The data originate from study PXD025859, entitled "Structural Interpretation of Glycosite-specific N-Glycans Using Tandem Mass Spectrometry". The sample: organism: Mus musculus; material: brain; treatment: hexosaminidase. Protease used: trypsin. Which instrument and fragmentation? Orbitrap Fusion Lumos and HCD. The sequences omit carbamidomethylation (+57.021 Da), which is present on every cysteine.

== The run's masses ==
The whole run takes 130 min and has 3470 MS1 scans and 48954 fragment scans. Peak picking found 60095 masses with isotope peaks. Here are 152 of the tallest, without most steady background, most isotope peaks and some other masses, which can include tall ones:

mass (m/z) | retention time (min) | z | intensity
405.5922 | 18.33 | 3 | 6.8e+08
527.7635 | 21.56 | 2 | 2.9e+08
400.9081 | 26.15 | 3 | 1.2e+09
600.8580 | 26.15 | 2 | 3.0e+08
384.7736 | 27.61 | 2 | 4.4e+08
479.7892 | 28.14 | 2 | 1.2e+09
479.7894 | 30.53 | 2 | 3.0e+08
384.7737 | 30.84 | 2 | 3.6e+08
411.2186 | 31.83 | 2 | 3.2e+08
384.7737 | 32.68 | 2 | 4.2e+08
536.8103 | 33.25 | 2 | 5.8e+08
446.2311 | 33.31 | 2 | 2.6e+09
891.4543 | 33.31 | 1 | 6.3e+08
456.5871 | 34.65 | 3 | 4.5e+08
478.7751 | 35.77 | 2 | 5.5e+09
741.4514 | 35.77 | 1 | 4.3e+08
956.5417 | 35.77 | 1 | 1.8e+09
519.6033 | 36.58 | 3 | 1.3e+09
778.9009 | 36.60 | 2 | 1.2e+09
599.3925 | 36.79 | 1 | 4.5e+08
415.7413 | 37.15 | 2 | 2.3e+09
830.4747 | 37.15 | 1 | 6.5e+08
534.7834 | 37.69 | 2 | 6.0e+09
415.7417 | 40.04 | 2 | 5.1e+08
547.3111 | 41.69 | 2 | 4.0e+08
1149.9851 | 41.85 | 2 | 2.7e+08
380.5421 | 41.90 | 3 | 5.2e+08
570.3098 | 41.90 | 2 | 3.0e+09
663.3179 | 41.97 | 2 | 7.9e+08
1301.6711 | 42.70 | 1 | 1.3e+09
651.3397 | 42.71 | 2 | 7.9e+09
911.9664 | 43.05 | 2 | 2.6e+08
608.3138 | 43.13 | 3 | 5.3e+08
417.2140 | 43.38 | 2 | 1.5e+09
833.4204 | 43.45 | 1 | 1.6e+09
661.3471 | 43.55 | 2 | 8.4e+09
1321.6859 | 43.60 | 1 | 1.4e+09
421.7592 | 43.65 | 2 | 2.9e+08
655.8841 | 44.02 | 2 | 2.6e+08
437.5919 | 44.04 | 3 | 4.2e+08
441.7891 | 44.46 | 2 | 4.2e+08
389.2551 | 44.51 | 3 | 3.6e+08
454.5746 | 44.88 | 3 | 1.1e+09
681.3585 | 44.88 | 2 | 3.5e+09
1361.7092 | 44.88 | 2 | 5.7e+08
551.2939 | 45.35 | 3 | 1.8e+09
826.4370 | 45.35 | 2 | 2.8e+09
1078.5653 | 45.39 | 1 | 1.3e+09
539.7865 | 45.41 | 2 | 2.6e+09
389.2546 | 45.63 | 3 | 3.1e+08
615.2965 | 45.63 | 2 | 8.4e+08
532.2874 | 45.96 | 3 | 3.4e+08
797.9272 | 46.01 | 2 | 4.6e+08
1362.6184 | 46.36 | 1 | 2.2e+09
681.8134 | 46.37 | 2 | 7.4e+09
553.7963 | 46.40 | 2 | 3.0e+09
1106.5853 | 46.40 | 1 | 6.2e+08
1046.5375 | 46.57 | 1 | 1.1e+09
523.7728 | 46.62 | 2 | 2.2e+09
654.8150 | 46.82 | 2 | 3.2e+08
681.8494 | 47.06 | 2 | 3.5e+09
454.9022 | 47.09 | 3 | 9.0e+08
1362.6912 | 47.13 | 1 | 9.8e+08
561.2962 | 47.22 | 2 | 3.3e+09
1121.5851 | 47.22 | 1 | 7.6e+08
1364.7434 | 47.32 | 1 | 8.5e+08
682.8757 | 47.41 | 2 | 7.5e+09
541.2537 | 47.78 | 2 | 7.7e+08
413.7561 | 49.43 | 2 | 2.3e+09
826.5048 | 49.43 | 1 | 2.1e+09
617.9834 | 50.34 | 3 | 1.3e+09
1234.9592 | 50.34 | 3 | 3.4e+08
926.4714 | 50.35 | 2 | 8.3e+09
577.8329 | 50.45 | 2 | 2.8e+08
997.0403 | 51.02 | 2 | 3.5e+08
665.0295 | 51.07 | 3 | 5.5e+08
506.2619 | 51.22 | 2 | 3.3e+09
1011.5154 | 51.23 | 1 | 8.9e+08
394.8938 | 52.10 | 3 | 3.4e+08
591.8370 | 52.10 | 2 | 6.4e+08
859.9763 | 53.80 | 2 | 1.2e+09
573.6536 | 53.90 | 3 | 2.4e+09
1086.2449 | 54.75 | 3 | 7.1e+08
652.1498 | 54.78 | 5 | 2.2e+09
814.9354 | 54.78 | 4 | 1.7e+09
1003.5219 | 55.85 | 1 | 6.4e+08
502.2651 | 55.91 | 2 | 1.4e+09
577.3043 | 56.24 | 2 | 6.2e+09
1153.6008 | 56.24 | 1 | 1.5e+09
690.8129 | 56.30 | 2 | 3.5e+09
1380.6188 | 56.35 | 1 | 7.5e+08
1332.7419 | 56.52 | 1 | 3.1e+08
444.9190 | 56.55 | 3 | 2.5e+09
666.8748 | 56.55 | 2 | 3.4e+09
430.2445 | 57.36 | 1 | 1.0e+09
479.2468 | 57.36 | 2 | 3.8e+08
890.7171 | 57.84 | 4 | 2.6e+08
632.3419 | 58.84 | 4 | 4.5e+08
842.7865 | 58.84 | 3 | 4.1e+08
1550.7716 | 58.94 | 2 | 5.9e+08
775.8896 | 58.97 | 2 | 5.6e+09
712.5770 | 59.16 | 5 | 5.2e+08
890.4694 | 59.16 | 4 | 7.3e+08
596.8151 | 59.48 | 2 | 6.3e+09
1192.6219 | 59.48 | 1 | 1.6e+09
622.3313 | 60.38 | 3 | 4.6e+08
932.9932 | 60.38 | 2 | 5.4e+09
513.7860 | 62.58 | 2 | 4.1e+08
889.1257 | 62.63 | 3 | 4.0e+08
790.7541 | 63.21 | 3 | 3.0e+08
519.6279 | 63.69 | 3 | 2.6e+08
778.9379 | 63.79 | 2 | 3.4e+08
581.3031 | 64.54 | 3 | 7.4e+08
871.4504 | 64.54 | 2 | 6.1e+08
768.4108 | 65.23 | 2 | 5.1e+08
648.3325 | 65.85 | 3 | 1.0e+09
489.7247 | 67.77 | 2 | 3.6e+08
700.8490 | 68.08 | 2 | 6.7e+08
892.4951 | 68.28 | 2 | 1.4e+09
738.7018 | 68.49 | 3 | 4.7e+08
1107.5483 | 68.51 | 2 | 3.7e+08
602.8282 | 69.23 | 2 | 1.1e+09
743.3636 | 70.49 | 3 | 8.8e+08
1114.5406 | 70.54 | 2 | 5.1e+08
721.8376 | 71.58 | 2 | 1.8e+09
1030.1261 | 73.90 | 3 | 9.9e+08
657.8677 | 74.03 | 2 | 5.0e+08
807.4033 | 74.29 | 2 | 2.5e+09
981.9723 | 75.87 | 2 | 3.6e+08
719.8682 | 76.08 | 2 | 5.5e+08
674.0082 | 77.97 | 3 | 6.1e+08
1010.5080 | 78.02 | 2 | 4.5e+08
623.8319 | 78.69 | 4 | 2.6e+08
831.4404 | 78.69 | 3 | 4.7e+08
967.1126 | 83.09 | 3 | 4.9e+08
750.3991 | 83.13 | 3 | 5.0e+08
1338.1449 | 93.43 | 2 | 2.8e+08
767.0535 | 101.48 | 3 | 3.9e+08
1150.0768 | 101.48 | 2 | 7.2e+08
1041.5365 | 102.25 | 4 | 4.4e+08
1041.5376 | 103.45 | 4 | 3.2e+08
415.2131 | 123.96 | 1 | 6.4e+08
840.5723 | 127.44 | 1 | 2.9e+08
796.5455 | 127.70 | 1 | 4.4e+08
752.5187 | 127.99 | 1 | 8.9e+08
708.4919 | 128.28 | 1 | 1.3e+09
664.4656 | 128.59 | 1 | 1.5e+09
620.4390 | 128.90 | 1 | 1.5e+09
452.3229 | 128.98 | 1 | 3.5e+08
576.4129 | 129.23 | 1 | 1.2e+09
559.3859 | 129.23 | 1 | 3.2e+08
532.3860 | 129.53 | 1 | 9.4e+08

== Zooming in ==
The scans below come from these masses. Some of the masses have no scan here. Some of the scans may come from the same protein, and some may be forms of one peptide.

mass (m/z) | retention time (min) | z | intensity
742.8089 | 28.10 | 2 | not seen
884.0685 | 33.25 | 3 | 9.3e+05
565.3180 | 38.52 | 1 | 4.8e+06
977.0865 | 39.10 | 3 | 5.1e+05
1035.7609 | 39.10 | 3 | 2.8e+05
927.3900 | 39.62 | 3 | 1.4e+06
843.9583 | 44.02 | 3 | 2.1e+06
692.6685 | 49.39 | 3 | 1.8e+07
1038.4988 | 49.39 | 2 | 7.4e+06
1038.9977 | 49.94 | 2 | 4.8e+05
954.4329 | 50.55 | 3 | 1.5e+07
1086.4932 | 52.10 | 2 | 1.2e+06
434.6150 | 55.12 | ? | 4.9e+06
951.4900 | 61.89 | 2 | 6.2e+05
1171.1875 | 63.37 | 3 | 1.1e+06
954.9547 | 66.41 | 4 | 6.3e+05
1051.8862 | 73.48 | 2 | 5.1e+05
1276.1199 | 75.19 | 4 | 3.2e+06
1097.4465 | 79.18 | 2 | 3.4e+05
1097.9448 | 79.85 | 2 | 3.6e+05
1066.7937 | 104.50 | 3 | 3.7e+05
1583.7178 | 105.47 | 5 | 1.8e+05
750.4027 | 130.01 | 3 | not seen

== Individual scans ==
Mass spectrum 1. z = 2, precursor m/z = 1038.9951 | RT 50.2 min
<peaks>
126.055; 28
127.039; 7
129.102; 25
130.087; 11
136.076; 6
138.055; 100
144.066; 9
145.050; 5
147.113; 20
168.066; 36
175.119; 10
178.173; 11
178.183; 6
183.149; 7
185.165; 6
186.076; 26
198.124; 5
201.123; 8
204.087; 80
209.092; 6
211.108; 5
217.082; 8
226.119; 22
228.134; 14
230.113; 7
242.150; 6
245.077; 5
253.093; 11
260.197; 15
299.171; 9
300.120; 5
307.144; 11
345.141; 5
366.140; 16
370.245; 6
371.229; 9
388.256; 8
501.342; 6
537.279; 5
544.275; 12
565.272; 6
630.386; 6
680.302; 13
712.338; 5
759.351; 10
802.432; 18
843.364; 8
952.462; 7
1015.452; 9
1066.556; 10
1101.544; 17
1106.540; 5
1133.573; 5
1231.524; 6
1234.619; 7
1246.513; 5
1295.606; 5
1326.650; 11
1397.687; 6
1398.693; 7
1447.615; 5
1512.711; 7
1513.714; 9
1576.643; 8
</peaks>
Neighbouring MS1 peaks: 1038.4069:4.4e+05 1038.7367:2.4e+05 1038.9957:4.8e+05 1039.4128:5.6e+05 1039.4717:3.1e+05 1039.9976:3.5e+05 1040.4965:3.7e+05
Putative IDs:
  VQAQ(+0.98)HDYTATDTDELQLK [0.98]
Protein: Myc box-dependent-interacting protein 1 (Bin1, O08539)
What each peak is: 147.11 (y1), 260.20 (y2), 388.26 (y3), 501.34 (y4), 630.39 (y5), 1133.57 (y10), 1234.62 (y11), 1397.69 (y12), 1512.71 (y13), 228.13 (b2), 299.17 (b3), 565.27 (b5), 680.30 (b6), 843.36 (b7), 1015.45 (b9), 1231.52 (b11), 1447.62 (b13), 1576.64 (b14), 129.10 (y1-H2O), 130.09 (y1-NH3), 370.25 (y3-H2O), 371.23 (y3-NH3), 211.11 (b2-NH3), 537.28 (a5), 136.08 (immonium Y), 1398.69 (y12 M+1), 1513.71 (y13 M+1)

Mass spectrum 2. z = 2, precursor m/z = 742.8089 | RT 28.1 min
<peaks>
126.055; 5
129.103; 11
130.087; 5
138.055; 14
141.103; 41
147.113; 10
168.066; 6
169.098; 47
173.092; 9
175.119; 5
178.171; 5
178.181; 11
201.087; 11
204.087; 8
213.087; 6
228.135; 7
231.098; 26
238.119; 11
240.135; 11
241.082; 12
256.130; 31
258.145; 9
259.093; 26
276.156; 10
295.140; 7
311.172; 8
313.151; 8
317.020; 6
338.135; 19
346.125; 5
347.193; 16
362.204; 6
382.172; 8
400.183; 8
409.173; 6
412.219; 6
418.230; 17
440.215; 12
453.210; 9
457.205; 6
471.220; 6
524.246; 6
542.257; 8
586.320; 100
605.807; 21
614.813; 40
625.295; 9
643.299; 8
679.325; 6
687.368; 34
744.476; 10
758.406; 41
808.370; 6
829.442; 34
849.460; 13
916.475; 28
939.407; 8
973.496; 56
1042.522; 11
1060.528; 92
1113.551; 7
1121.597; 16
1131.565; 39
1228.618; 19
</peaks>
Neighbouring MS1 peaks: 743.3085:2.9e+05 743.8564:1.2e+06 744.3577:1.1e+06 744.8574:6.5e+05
Putative IDs:
  AESEEMETSQ(+0.98)AGSK [0.75]
Protein: Heat shock 70 kDa protein 4 (Hspa4, Q61316), if the peptide is right
What each peak is: 147.11 (y1), 362.20 (y4), 679.33 (y7), 808.37 (y8), 939.41 (y9), 201.09 (b2), 129.10 (y1-H2O), 130.09 (y1-NH3), 173.09 (a2)

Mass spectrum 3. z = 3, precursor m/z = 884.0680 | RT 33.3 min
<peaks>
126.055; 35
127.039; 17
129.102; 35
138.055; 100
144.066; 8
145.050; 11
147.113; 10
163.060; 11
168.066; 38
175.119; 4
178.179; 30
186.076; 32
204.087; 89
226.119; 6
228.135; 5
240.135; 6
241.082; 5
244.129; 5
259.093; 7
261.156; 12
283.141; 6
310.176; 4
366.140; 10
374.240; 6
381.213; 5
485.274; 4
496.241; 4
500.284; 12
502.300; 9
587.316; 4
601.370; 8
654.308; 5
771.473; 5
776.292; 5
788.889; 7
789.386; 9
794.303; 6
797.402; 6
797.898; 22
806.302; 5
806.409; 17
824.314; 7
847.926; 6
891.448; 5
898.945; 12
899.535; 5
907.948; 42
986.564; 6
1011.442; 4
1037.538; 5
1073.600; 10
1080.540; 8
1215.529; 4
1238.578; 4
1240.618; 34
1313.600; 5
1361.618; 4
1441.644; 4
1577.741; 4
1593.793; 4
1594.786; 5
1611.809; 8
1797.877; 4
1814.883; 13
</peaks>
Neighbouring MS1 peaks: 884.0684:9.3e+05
Putative IDs:
  EASNHSSGAGLVQINK carrying about 1038 Da of N-glycan of unsettled composition [0.90]
Protein: Cation-dependent mannose-6-phosphate receptor (M6pr, P24668)
What each peak is: 147.11 (y1), 261.16 (y2), 374.24 (y3), 502.30 (y4), 601.37 (y5), 771.47 (y7), 899.54 (y9), 986.56 (y10), 1073.60 (y11), 1011.44 (b11), 1238.58 (b13), 129.10 (y1-H2O), 244.13 (y2-NH3), 485.27 (y4-NH3), 824.31 (b9-NH3), 138.06 (HexNAc fragment oxonium), 144.07 (HexNAc fragment oxonium), 168.07 (HexNAc-2H2O oxonium), 186.08 (HexNAc-H2O oxonium), 204.09 (HexNAc oxonium), 366.14 (HexHexNAc oxonium), 806.41 (Y0²⁺), 907.95 (Y1²⁺), 1611.81 (Y0), 1814.88 (Y1), 228.14 (VQ internal)

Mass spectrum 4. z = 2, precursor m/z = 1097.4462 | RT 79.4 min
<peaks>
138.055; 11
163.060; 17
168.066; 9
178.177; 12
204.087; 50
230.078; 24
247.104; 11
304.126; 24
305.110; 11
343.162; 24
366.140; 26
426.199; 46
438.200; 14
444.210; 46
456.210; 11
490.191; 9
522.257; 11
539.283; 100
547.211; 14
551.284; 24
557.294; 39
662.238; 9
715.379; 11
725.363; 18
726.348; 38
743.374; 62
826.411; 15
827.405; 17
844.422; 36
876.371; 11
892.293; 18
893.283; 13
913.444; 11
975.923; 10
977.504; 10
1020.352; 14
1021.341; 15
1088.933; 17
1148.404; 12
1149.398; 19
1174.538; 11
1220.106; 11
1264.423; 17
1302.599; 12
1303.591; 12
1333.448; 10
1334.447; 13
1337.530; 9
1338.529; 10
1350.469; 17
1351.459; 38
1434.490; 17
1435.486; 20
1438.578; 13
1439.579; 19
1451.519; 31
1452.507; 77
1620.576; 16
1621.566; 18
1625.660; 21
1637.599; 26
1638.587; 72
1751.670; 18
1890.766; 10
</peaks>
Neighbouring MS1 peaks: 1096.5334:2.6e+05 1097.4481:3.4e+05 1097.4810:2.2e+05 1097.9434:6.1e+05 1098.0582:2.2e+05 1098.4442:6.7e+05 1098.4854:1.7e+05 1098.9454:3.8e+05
Putative IDs:
  DNLTLWTSDQQDDDGGEGNN [0.99]
Protein: 14-3-3 protein gamma (Ywhag, P61982)
What each peak is: 247.10 (y2), 304.13 (y3), 490.19 (y5), 547.21 (y6), 662.24 (y7), 892.29 (y9), 1020.35 (y10), 1148.40 (y11), 1350.47 (y13), 1451.52 (y14), 1637.60 (y15), 230.08 (b2), 343.16 (b3), 444.21 (b4), 557.29 (b5), 743.37 (b6), 844.42 (b7), 1174.54 (b10), 1302.60 (b11), 1890.77 (b17), 1333.45 (y13-NH3), 1434.49 (y14-NH3), 1620.58 (y15-NH3), 426.20 (b4-H2O), 539.28 (b5-H2O), 725.36 (b6-H2O), 726.35 (b6-NH3), 826.41 (b7-H2O), 913.44 (b8-H2O), 715.38 (a6), 1088.93 (prec-NH3²⁺), 1334.45 (y13-NH3 M+1), 1435.49 (y14-NH3 M+1), 1621.57 (y15-NH3 M+1)

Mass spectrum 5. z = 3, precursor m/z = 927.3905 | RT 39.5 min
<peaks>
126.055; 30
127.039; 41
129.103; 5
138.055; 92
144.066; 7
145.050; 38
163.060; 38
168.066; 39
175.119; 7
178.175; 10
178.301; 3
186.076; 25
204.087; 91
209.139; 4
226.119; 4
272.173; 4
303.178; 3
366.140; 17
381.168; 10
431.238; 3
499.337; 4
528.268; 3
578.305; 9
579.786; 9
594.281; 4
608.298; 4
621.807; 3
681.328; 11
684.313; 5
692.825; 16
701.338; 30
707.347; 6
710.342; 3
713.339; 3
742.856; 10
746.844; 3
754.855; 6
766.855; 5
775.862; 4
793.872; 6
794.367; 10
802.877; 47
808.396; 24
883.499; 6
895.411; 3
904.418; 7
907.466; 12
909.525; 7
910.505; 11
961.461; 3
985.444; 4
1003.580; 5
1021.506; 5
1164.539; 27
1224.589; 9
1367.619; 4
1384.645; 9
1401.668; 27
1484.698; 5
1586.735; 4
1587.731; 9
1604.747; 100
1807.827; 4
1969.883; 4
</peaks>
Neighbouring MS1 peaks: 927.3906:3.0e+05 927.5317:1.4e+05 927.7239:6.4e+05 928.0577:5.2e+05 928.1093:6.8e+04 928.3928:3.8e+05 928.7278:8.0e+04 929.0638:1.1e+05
Putative IDs:
  WGHN(+1378.48)VTEFQQR [0.90]
Protein: ERO1-like protein alpha (Ero1a, Q8R180)
What each peak is: 175.12 (y1), 303.18 (y2), 431.24 (y3), 578.31 (y4), 707.35 (y5), 808.40 (y6), 907.47 (y7), 1021.51 (y8), 579.79 (y9²⁺), 608.30 (y10²⁺), 381.17 (b3), 594.28 (b5), 138.06 (HexNAc fragment oxonium), 144.07 (HexNAc fragment oxonium), 168.07 (HexNAc-2H2O oxonium), 186.08 (HexNAc-H2O oxonium), 204.09 (HexNAc oxonium), 366.14 (HexHexNAc oxonium), 701.34 (Y0²⁺), 802.88 (Y1²⁺), 904.42 (Y2²⁺), 985.44 (Y3²⁺), 1401.67 (Y0), 1604.75 (Y1), 1807.83 (Y2), 1969.88 (Y3)

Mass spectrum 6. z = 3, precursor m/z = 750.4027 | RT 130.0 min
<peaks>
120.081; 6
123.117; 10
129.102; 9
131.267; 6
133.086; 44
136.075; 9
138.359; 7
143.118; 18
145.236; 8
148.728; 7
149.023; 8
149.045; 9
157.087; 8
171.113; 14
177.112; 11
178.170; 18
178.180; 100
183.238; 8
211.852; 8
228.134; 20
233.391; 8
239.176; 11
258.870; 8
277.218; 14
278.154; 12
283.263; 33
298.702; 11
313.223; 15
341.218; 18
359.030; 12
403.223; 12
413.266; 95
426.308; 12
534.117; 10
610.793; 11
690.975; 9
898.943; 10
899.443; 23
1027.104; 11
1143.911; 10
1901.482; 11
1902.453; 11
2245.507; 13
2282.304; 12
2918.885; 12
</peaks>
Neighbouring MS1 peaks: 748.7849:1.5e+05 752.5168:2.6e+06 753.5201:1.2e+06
Putative IDs:
  GIGLIPTVNSPGHMDAILNAMK [0.25]
  NIIN(+0.98)SQEGVAVSANNISPVPPK [0.10]
  NIINSQEGVAVSANNISPVPPK selected as M+1 [0.10]
  NIINSQEGVAVSANN(+0.98)ISPVPPK [0.10]
What each peak is under the best match: 278.15 (y2), 171.11 (b2), 228.13 (b3), 341.22 (b4), 129.10 (y1-H2O), 143.12 (a2), 313.22 (a4)

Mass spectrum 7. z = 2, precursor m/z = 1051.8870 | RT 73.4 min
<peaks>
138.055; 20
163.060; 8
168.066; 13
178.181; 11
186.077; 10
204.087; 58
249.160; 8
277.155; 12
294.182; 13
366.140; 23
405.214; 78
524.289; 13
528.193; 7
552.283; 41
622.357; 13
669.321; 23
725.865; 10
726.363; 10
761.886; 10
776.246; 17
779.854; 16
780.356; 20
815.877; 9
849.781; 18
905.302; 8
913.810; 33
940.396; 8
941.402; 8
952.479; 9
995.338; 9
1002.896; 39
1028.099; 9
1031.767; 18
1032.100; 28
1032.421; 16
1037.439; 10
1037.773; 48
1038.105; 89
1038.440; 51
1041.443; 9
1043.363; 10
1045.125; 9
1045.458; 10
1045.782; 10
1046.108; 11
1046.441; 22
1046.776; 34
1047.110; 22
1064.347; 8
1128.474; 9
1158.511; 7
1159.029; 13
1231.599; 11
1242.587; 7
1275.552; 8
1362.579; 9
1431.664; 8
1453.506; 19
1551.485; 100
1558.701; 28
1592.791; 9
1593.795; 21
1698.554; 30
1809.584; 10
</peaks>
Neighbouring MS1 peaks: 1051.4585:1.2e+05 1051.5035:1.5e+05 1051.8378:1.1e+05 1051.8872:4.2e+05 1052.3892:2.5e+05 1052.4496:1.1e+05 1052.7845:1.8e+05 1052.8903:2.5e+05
Putative IDs:
  IYQFPDCDS(+79.97)DEDEDFK [0.65]
Protein: Septin-4 (Septin4, P28661), if the peptide is right
What each peak is: 294.18 (y2), 1064.35 (y8), 1551.49 (y12), 776.25 (y12²⁺), 1698.55 (y13), 849.78 (y13²⁺), 913.81 (y14²⁺), 995.34 (y15²⁺), 277.16 (b2), 405.21 (b3), 552.28 (b4), 1809.58 (b14), 1453.51 (y12-H3PO4), 905.30 (y14-NH3²⁺), 249.16 (a2), 524.29 (a4), 1002.90 (prec-H3PO4²⁺), 1043.36 (prec-NH3²⁺)

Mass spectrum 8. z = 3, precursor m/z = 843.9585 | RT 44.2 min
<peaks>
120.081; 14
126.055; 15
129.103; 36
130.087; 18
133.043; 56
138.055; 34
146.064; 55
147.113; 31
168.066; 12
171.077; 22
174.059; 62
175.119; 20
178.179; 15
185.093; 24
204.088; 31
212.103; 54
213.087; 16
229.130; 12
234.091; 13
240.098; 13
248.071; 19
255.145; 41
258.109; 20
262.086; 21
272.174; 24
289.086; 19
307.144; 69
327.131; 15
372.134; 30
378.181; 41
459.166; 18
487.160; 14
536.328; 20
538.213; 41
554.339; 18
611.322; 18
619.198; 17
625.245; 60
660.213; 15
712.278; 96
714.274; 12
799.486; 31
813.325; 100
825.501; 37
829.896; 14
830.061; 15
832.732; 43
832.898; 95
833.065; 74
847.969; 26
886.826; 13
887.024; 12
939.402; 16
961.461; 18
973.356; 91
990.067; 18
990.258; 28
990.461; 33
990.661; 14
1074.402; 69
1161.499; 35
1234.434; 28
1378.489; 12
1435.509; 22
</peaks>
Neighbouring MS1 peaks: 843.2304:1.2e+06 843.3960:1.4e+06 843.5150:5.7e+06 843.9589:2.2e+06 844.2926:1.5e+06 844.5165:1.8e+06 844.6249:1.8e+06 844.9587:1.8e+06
Putative IDs:
  (+42.01)-MDPNCSCSTGGSCTCTSSCACK [0.99]
Protein: Metallothionein-1 (Mt1, P02802)
What each peak is: 147.11 (y1), 307.14 (y2), 378.18 (y3), 538.21 (y4), 625.25 (y5), 712.28 (y6), 813.33 (y7), 973.36 (y8), 1074.40 (y9), 1234.43 (y10), 1378.49 (y12), 1435.51 (y13), 174.06 (b1), 289.09 (b2), 660.21 (b5), 129.10 (y1-H2O), 130.09 (y1-NH3), 146.06 (a1), 185.09 (DP-CO internal), 212.10 (PN internal), 213.09 (DP internal), 234.09 (CT-CO internal), 248.07 (CS internal), 262.09 (CT internal), 327.13 (DPN internal), 372.13 (PNC internal), 459.17 (PNCS internal), 487.16 (DPNC internal), 619.20 (PNCSC internal), 133.04 (immonium C(cam))

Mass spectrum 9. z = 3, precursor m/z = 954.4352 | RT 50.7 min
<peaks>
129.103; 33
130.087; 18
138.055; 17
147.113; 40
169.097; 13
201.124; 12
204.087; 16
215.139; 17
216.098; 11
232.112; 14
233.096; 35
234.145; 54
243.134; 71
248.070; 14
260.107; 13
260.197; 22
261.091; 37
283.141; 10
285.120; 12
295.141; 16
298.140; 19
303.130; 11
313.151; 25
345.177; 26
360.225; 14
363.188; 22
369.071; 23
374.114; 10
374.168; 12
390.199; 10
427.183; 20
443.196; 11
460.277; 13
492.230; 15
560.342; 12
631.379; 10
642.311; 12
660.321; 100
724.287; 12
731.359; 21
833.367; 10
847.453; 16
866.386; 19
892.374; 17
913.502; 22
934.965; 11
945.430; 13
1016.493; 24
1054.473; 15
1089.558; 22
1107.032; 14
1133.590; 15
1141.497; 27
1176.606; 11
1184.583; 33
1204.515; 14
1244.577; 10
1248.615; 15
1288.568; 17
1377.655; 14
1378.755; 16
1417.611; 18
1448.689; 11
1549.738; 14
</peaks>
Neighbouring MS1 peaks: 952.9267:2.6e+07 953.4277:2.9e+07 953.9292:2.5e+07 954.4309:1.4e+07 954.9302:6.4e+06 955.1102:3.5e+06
Putative IDs:
  SSQASGMSEQASATCPPRDPEQVAELK [0.90]
Protein: General vesicular transport factor p115 (Uso1, Q9Z1Z0)
What each peak is: 147.11 (y1), 260.20 (y2), 460.28 (y4), 913.50 (y8), 934.97 (y17²⁺), 1107.03 (y20²⁺), 1244.58 (y23²⁺), 303.13 (b3), 374.17 (b4), 129.10 (y1-H2O), 130.09 (y1-NH3), 285.12 (b3-H2O)

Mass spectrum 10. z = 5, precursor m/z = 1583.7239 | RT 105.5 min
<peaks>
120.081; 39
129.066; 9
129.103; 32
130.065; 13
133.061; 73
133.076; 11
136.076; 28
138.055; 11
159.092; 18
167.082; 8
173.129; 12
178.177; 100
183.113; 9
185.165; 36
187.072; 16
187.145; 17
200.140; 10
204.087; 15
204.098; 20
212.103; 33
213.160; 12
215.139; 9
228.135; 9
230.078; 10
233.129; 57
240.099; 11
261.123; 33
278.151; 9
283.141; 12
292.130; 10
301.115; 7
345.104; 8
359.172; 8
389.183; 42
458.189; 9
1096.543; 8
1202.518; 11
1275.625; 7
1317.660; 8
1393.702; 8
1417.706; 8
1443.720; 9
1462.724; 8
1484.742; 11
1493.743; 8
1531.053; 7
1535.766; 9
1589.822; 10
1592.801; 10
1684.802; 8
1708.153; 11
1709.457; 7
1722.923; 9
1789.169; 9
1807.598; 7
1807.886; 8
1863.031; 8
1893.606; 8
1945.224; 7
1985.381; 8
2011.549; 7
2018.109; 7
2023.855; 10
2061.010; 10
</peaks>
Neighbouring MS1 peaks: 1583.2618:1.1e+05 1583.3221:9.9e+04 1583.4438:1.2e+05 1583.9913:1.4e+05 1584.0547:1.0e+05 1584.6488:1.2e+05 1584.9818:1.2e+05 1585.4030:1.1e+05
Putative IDs: unknown

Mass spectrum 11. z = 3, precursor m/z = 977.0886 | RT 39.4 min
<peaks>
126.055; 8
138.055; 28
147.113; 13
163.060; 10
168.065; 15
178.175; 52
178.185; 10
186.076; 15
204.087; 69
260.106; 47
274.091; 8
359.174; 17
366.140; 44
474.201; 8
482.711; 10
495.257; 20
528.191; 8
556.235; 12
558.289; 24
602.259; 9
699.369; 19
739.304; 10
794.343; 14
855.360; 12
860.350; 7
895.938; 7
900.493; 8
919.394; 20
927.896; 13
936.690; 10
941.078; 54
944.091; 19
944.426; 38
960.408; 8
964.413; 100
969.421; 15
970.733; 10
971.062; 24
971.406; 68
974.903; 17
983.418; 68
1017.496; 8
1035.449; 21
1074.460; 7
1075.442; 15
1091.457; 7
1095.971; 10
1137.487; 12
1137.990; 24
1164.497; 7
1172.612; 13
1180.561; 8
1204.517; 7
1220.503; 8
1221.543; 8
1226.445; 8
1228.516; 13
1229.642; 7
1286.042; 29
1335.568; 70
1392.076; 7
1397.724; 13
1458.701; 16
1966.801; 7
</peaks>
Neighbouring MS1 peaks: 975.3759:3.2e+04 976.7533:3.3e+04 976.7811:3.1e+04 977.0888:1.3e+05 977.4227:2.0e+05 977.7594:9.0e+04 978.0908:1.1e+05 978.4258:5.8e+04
Putative IDs:
  MQVDQEEPHTEEQQQQPQT(+79.97)PAENK [0.99]
Protein: Heat shock 70 kDa protein 4 (Hspa4, Q61316)
What each peak is: 147.11 (y1), 558.29 (y5), 739.30 (y6), 964.41 (y8), 482.71 (y8²⁺), 1035.45 (y17²⁺), 1164.50 (y19²⁺), 1228.52 (y20²⁺), 1286.04 (y21²⁺), 1335.57 (y22²⁺), 260.11 (b2), 359.17 (b3), 474.20 (b4), 602.26 (b5), 860.35 (b7), 855.36 (b14²⁺), 919.39 (b15²⁺), 983.42 (b16²⁺), 1095.97 (b18²⁺), 1392.08 (b23²⁺), 1074.46 (y9-H2O), 1075.44 (y9-NH3), 794.34 (y13-H2O²⁺), 1091.46 (y18-NH3²⁺), 974.90 (b16-NH3²⁺), 1137.49 (b19-H3PO4²⁺), 1221.54 (b21-H3PO4²⁺), 944.43 (prec-H3PO4³⁺), 971.41 (prec-NH3³⁺), 1137.99 (b19-H3PO4²⁺ M+1)

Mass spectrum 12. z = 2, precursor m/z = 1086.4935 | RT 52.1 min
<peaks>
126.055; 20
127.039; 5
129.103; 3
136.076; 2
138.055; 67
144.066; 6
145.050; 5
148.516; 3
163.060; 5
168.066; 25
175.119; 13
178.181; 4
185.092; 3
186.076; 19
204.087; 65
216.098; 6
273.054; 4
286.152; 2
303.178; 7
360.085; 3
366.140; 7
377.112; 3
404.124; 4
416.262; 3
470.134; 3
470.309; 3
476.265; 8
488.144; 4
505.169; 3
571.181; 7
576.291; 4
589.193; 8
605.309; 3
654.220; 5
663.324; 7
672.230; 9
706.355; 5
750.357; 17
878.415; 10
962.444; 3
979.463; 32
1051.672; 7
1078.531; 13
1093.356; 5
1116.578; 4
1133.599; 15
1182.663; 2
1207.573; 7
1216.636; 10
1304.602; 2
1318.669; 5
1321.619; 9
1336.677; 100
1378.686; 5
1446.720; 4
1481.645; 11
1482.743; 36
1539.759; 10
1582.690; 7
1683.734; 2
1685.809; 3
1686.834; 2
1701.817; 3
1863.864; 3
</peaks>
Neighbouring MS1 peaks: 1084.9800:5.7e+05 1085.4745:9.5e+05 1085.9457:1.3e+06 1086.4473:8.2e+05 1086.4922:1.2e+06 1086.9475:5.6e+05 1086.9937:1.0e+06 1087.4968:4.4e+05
Putative IDs:
  LSN(+1038.38)LTEGMLR [0.90]
Protein: Protein phosphatase 1 regulatory subunit 29 (Elfn2, Q68FM6)
What each peak is: 175.12 (y1), 476.27 (y4), 605.31 (y5), 706.36 (y6), 138.06 (HexNAc fragment oxonium), 144.07 (HexNAc fragment oxonium), 168.07 (HexNAc-2H2O oxonium), 186.08 (HexNAc-H2O oxonium), 204.09 (HexNAc oxonium), 366.14 (HexHexNAc oxonium), 1133.60 (Y0), 1336.68 (Y1), 1482.74 (Y1+Fuc), 1539.76 (Y2), 1685.81 (Y2+Fuc), 1701.82 (Y3), 1863.86 (Y4)

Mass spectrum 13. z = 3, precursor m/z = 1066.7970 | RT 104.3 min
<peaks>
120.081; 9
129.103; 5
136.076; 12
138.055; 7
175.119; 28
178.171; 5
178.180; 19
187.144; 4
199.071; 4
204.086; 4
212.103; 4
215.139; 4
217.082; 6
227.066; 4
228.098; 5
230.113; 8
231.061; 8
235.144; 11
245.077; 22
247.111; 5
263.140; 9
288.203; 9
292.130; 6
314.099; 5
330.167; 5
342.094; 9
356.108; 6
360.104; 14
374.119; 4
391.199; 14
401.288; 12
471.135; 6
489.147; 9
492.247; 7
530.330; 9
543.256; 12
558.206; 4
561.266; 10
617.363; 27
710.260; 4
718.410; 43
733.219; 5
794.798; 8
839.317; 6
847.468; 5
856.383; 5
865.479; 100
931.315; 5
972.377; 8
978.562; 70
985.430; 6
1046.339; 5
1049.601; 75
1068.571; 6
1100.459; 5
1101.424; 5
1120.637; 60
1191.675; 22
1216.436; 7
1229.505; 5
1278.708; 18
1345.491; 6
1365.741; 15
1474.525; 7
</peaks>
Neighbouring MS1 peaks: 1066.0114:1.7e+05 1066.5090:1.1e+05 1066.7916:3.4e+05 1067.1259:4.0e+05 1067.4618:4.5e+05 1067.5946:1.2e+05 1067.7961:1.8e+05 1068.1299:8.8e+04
Putative IDs:
  VYQTS(+79.97)PTDEDEEDDESSAAALFTSELLR [0.90]
  VYQTSPT(+79.97)DEDEEDDESSAAALFTSELLR [0.05]
Protein: Traf2 and NCK-interacting protein kinase (Tnik, P83510)
What each peak is under the best match: 175.12 (y1), 288.20 (y2), 401.29 (y3), 530.33 (y4), 617.36 (y5), 718.41 (y6), 865.48 (y7), 978.56 (y8), 1049.60 (y9), 1120.64 (y10), 1191.68 (y11), 1278.71 (y12), 1365.74 (y13), 263.14 (b2), 391.20 (b3), 492.25 (b4), 972.38 (b8), 1101.42 (b9), 1216.44 (b10), 1345.49 (b11), 1474.53 (b12), 847.47 (y7-H2O), 561.27 (b5-H3PO4), 235.14 (a2), 199.07 (TD-H2O internal), 212.10 (QT-H2O internal), 217.08 (TD internal), 227.07 (DE-H2O internal), 230.11 (QT internal), 231.06 (DD internal), 245.08 (DE internal), 292.13 (YQ internal), 330.17 (SEL internal), 342.09 (DED-H2O internal), 356.11 (EDE-H2O internal), 360.10 (DED internal), 374.12 (EDE internal), 489.15 (DEDE internal), 558.21 (PTDED internal), 120.08 (immonium F), 136.08 (immonium Y)

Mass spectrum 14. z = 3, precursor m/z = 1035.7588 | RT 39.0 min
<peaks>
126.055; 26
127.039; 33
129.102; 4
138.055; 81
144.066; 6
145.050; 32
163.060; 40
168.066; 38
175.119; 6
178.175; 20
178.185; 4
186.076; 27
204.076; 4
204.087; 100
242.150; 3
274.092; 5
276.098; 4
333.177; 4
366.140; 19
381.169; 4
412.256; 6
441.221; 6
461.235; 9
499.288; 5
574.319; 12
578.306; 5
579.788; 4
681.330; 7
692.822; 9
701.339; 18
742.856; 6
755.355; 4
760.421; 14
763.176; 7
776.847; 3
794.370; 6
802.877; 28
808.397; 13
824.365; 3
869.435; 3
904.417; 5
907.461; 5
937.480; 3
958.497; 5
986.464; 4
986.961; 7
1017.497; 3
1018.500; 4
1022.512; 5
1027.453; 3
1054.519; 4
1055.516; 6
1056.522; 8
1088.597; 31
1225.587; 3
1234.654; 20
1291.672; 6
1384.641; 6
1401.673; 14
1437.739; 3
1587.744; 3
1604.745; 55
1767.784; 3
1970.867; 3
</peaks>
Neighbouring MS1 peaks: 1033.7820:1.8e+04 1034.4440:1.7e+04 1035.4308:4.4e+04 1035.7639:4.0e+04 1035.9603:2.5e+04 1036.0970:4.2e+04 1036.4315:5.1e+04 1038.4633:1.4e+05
Putative IDs:
  WGHNVTEFQQR, glycosylated (about 1703 Da of glycan, composition uncertain), taking the precursor as the M+1 isotope peak [0.90]
Protein: ERO1-like protein alpha (Ero1a, Q8R180)
What each peak is: 175.12 (y1), 578.31 (y4), 808.40 (y6), 907.46 (y7), 579.79 (y9²⁺), 381.17 (b3), 824.37 (b7), 138.06 (HexNAc fragment oxonium), 144.07 (HexNAc fragment oxonium), 168.07 (HexNAc-2H2O oxonium), 186.08 (HexNAc-H2O oxonium), 204.09 (HexNAc oxonium), 366.14 (HexHexNAc oxonium), 701.34 (Y0²⁺), 802.88 (Y1²⁺), 904.42 (Y2²⁺), 1401.67 (Y0), 1604.75 (Y1)

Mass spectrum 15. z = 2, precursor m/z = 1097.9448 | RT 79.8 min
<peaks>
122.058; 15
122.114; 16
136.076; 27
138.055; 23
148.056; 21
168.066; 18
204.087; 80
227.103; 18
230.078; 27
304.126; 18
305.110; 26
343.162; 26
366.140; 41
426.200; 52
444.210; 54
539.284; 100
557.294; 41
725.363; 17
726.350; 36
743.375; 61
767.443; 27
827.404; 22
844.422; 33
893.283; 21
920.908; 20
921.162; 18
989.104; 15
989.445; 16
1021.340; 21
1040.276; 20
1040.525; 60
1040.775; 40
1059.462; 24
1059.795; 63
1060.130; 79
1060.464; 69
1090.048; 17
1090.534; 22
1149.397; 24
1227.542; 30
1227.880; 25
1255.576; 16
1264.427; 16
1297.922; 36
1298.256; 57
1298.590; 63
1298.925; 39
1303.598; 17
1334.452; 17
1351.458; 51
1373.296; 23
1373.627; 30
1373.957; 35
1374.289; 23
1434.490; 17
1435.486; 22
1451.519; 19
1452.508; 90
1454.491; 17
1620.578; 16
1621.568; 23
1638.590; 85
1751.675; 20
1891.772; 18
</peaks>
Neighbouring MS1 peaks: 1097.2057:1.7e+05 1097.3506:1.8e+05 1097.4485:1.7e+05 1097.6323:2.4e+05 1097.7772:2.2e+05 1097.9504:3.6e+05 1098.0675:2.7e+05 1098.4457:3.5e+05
Relative to scan 4, this peptide measures about 1.00 Da heavier. The peaks in common include that scan's b2, b3, b4, b5, b6 and b7. Moved by the same mass: scan 4's y9 to 893.28, y10 to 1021.34, y11 to 1149.40, y13 to 1351.46, y14 to 1452.51.
Putative IDs:
  DNLTLWTSDQQDDDGGEGNN(+0.98) [0.75]
  DNLTLWTSDQQDDDGGEGN(+0.98)N [0.20]
Protein: 14-3-3 protein gamma (Ywhag, P61982)
What each peak is under the best match: 305.11 (y3), 893.28 (y9), 1021.34 (y10), 1149.40 (y11), 1264.43 (y12), 1351.46 (y13), 1452.51 (y14), 1638.59 (y15), 1751.68 (y16), 230.08 (b2), 343.16 (b3), 444.21 (b4), 557.29 (b5), 743.38 (b6), 844.42 (b7), 1434.49 (y14-H2O), 1435.49 (y14-NH3), 1620.58 (y15-H2O), 1621.57 (y15-NH3), 426.20 (b4-H2O), 539.28 (b5-H2O), 725.36 (b6-H2O), 726.35 (b6-NH3), 827.40 (b7-NH3)

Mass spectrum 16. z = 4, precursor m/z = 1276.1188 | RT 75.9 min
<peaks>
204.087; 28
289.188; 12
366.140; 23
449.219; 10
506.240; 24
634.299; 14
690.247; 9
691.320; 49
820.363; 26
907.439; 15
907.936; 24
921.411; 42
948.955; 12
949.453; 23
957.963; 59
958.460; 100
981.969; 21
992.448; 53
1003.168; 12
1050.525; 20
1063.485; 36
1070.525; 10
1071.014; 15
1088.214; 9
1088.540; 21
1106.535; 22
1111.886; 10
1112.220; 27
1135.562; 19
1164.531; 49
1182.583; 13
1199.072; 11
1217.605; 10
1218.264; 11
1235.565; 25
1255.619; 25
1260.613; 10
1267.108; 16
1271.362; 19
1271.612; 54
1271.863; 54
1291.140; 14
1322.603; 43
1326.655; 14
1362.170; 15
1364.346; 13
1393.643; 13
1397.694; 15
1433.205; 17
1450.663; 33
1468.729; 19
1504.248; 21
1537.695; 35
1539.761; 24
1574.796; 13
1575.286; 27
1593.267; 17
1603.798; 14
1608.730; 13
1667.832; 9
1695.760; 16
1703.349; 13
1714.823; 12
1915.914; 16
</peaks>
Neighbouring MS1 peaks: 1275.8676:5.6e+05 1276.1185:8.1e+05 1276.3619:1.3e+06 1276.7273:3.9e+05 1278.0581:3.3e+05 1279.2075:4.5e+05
Putative IDs: no confident match

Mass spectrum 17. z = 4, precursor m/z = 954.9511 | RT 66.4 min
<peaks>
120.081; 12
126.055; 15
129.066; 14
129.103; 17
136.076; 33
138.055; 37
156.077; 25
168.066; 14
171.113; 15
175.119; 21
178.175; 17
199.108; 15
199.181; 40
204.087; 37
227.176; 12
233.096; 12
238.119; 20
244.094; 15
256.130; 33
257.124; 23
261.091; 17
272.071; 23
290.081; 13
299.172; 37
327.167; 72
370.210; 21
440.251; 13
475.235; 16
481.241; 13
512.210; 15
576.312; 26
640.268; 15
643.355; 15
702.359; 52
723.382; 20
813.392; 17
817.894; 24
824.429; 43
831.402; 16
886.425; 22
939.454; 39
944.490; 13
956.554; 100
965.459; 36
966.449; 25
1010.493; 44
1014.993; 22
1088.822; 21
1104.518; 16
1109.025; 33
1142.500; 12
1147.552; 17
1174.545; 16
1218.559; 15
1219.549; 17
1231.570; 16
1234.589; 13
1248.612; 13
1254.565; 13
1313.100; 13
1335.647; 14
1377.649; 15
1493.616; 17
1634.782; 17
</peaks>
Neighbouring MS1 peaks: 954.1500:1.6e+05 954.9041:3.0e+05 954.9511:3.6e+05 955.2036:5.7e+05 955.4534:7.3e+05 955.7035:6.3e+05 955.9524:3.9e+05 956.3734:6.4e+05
Putative IDs:
  LIPTGAPGNNEQYNMGMVGTHGLETSHADTFGGSISR [0.99]
Protein: Traf2 and NCK-interacting protein kinase (Tnik, P83510)
What each peak is: 175.12 (y1), 576.31 (y6), 723.38 (y7), 824.43 (y8), 939.45 (y9), 1010.49 (y10), 1147.55 (y11), 1234.59 (y12), 1634.78 (y16), 817.89 (y16²⁺), 886.43 (y17²⁺), 965.46 (y19²⁺), 1014.99 (y20²⁺), 1109.03 (y22²⁺), 1174.55 (y23²⁺), 1231.57 (y24²⁺), 1313.10 (y25²⁺), 1088.82 (y31³⁺), 227.18 (b2), 199.18 (a2), 238.12 (PTG-H2O internal), 256.13 (PTG internal), 327.17 (PTGA internal), 481.24 (PTGAPG internal), 512.21 (PGNNE internal), 640.27 (PGNNEQ internal), 120.08 (immonium F), 136.08 (immonium Y)

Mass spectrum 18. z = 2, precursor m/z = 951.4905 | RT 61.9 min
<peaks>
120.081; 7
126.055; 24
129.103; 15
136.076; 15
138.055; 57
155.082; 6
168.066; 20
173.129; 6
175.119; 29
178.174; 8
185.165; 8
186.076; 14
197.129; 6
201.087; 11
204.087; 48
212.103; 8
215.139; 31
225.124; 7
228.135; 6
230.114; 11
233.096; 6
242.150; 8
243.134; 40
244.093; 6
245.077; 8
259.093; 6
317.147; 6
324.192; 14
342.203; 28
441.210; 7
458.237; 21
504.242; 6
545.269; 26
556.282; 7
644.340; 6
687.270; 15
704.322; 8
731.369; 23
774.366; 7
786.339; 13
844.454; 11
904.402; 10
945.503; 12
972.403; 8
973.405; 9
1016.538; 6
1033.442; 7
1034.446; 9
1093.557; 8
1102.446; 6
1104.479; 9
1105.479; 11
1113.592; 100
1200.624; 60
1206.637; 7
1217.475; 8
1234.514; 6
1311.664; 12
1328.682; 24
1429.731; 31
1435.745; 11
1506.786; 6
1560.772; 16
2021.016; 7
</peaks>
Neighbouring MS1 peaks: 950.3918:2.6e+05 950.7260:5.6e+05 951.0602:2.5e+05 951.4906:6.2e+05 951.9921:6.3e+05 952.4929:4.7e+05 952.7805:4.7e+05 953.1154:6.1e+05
Putative IDs:
  DIIMTQSPATLSVTPGDR [0.99]
Protein: Anti-HIV-1 reverse transcriptase single-chain variable (Igkv5-39, Q65ZI1)
What each peak is: 175.12 (y1), 545.27 (y5), 644.34 (y6), 731.37 (y7), 844.45 (y8), 945.50 (y9), 1016.54 (y10), 1113.59 (y11), 1200.62 (y12), 1328.68 (y13), 1429.73 (y14), 1560.77 (y15), 342.20 (b3), 1311.66 (y13-NH3), 324.19 (b3-H2O), 556.28 (b5-H2O), 155.08 (PG internal), 197.13 (TL-H2O internal), 212.10 (TQ-H2O internal), 215.14 (TL internal), 230.11 (TQ internal), 233.10 (MT internal), 317.15 (TQS internal)
Probably co-isolated: RGGGEDDVGEEDEEAAEAEAEAEEAER, 3+, precursor 950.39. Ions: 504.24 (y4), 687.27 (b7), 704.32 (y6), 786.34 (b8), 904.40 (y8), 972.40 (b10), 1033.44 (y9), 1104.48 (y10)

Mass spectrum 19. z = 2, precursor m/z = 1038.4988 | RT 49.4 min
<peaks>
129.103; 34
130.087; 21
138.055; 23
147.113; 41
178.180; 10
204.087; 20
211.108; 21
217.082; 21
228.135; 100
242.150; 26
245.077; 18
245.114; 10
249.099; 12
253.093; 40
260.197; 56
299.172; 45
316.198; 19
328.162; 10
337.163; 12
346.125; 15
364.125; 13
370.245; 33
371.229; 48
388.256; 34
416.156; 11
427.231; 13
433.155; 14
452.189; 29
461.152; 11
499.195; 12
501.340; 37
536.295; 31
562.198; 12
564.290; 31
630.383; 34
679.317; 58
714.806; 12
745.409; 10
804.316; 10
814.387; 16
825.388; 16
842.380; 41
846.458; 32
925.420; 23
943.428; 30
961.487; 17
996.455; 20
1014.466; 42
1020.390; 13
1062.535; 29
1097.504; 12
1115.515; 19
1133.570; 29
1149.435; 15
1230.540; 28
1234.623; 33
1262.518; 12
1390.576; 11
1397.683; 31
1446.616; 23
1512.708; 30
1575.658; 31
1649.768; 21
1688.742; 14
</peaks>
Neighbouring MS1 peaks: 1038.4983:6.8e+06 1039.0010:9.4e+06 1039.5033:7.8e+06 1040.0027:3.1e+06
Against scan 1, this peptide measures about 0.99 Da lighter. Shared peaks include that scan's y2, y3, y4, y5, y10, y11, y12 and y13. Moved by the same mass: scan 1's b5 to 564.29, b6 to 679.32, b7 to 842.38, b9 to 1014.47, b11 to 1230.54.
Putative IDs:
  VQAQHDYTATDTDELQLK [0.99]
Protein: Myc box-dependent-interacting protein 1 (Bin1, O08539)
What each peak is: 147.11 (y1), 260.20 (y2), 388.26 (y3), 501.34 (y4), 630.38 (y5), 745.41 (y6), 846.46 (y7), 961.49 (y8), 1062.54 (y9), 1133.57 (y10), 1234.62 (y11), 1397.68 (y12), 1512.71 (y13), 1649.77 (y14), 825.39 (y14²⁺), 228.14 (b2), 299.17 (b3), 427.23 (b4), 564.29 (b5), 679.32 (b6), 842.38 (b7), 943.43 (b8), 1014.47 (b9), 1115.52 (b10), 1230.54 (b11), 1446.62 (b13), 1575.66 (b14), 1688.74 (b15), 129.10 (y1-H2O), 130.09 (y1-NH3), 370.25 (y3-H2O), 371.23 (y3-NH3), 211.11 (b2-NH3), 925.42 (b8-H2O), 996.46 (b9-H2O), 1097.50 (b10-H2O), 714.81 (b13-H2O²⁺), 536.30 (a5), 814.39 (a7), 217.08 (TD internal), 242.15 (LQ internal), 245.08 (DE internal), 253.09 (HD internal), 328.16 (QAQ internal), 337.16 (AQH internal), 346.13 (TDE internal), 416.16 (HDY internal), 433.16 (TDTD internal), 452.19 (AQHD internal), 461.15 (DTDE internal)

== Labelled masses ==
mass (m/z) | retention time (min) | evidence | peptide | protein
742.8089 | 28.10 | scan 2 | AESEEMETSQ(+0.98)AGSK (uncertain) | Hspa4, if the peptide is right
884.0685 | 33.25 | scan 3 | EASNHSSGAGLVQINK, glycosylated (about 1038 Da of glycan, composition uncertain) | M6pr
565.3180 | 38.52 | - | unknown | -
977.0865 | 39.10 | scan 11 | MQVDQEEPHTEEQQQQPQT(+79.97)PAENK | Hspa4
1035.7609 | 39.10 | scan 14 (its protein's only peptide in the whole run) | WGHNVTEFQQR, glycosylated (about 1703 Da of glycan, composition uncertain), taking the precursor as the M+1 isotope peak | Ero1a (rests on one peptide)
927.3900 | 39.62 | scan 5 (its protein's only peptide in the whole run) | WGHN(+1378.48)VTEFQQR | Ero1a (rests on one peptide)
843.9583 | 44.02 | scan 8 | (+42.01)-MDPNCSCSTGGSCTCTSSCACK | Mt1
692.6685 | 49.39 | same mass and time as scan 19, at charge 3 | VQAQHDYTATDTDELQLK | Bin1
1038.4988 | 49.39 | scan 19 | VQAQHDYTATDTDELQLK | Bin1
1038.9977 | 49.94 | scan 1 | VQAQ(+0.98)HDYTATDTDELQLK | Bin1
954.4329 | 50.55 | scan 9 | SSQASGMSEQASATCPPRDPEQVAELK | Uso1
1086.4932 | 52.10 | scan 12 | LSN(+1038.38)LTEGMLR | Elfn2
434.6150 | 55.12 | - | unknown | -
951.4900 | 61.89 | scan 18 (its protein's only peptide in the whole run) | DIIMTQSPATLSVTPGDR | Igkv5-39 (rests on one peptide)
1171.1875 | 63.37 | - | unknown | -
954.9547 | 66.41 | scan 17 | LIPTGAPGNNEQYNMGMVGTHGLETSHADTFGGSISR | Tnik
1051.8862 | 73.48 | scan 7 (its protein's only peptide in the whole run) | IYQFPDCDS(+79.97)DEDEDFK (uncertain) | Septin4, if the peptide is right (rests on one peptide)
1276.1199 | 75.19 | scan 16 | unknown | -
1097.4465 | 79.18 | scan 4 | DNLTLWTSDQQDDDGGEGNN | Ywhag
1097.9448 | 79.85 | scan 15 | DNLTLWTSDQQDDDGGEGNN(+0.98) (site uncertain) | Ywhag
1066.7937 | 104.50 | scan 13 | VYQTS(+79.97)PTDEDEEDDESSAAALFTSELLR (site uncertain) | Tnik
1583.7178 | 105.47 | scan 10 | unknown | -
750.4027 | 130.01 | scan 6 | GIGLIPTVNSPGHMDAILNAMK (only a guess) | -

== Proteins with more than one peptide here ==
- Scans 13 and 17: 2 peptides of Traf2 and NCK-interacting protein kinase (Tnik, P83510). These scans cover residues 826-862 and 944-971 of its 1323 residues.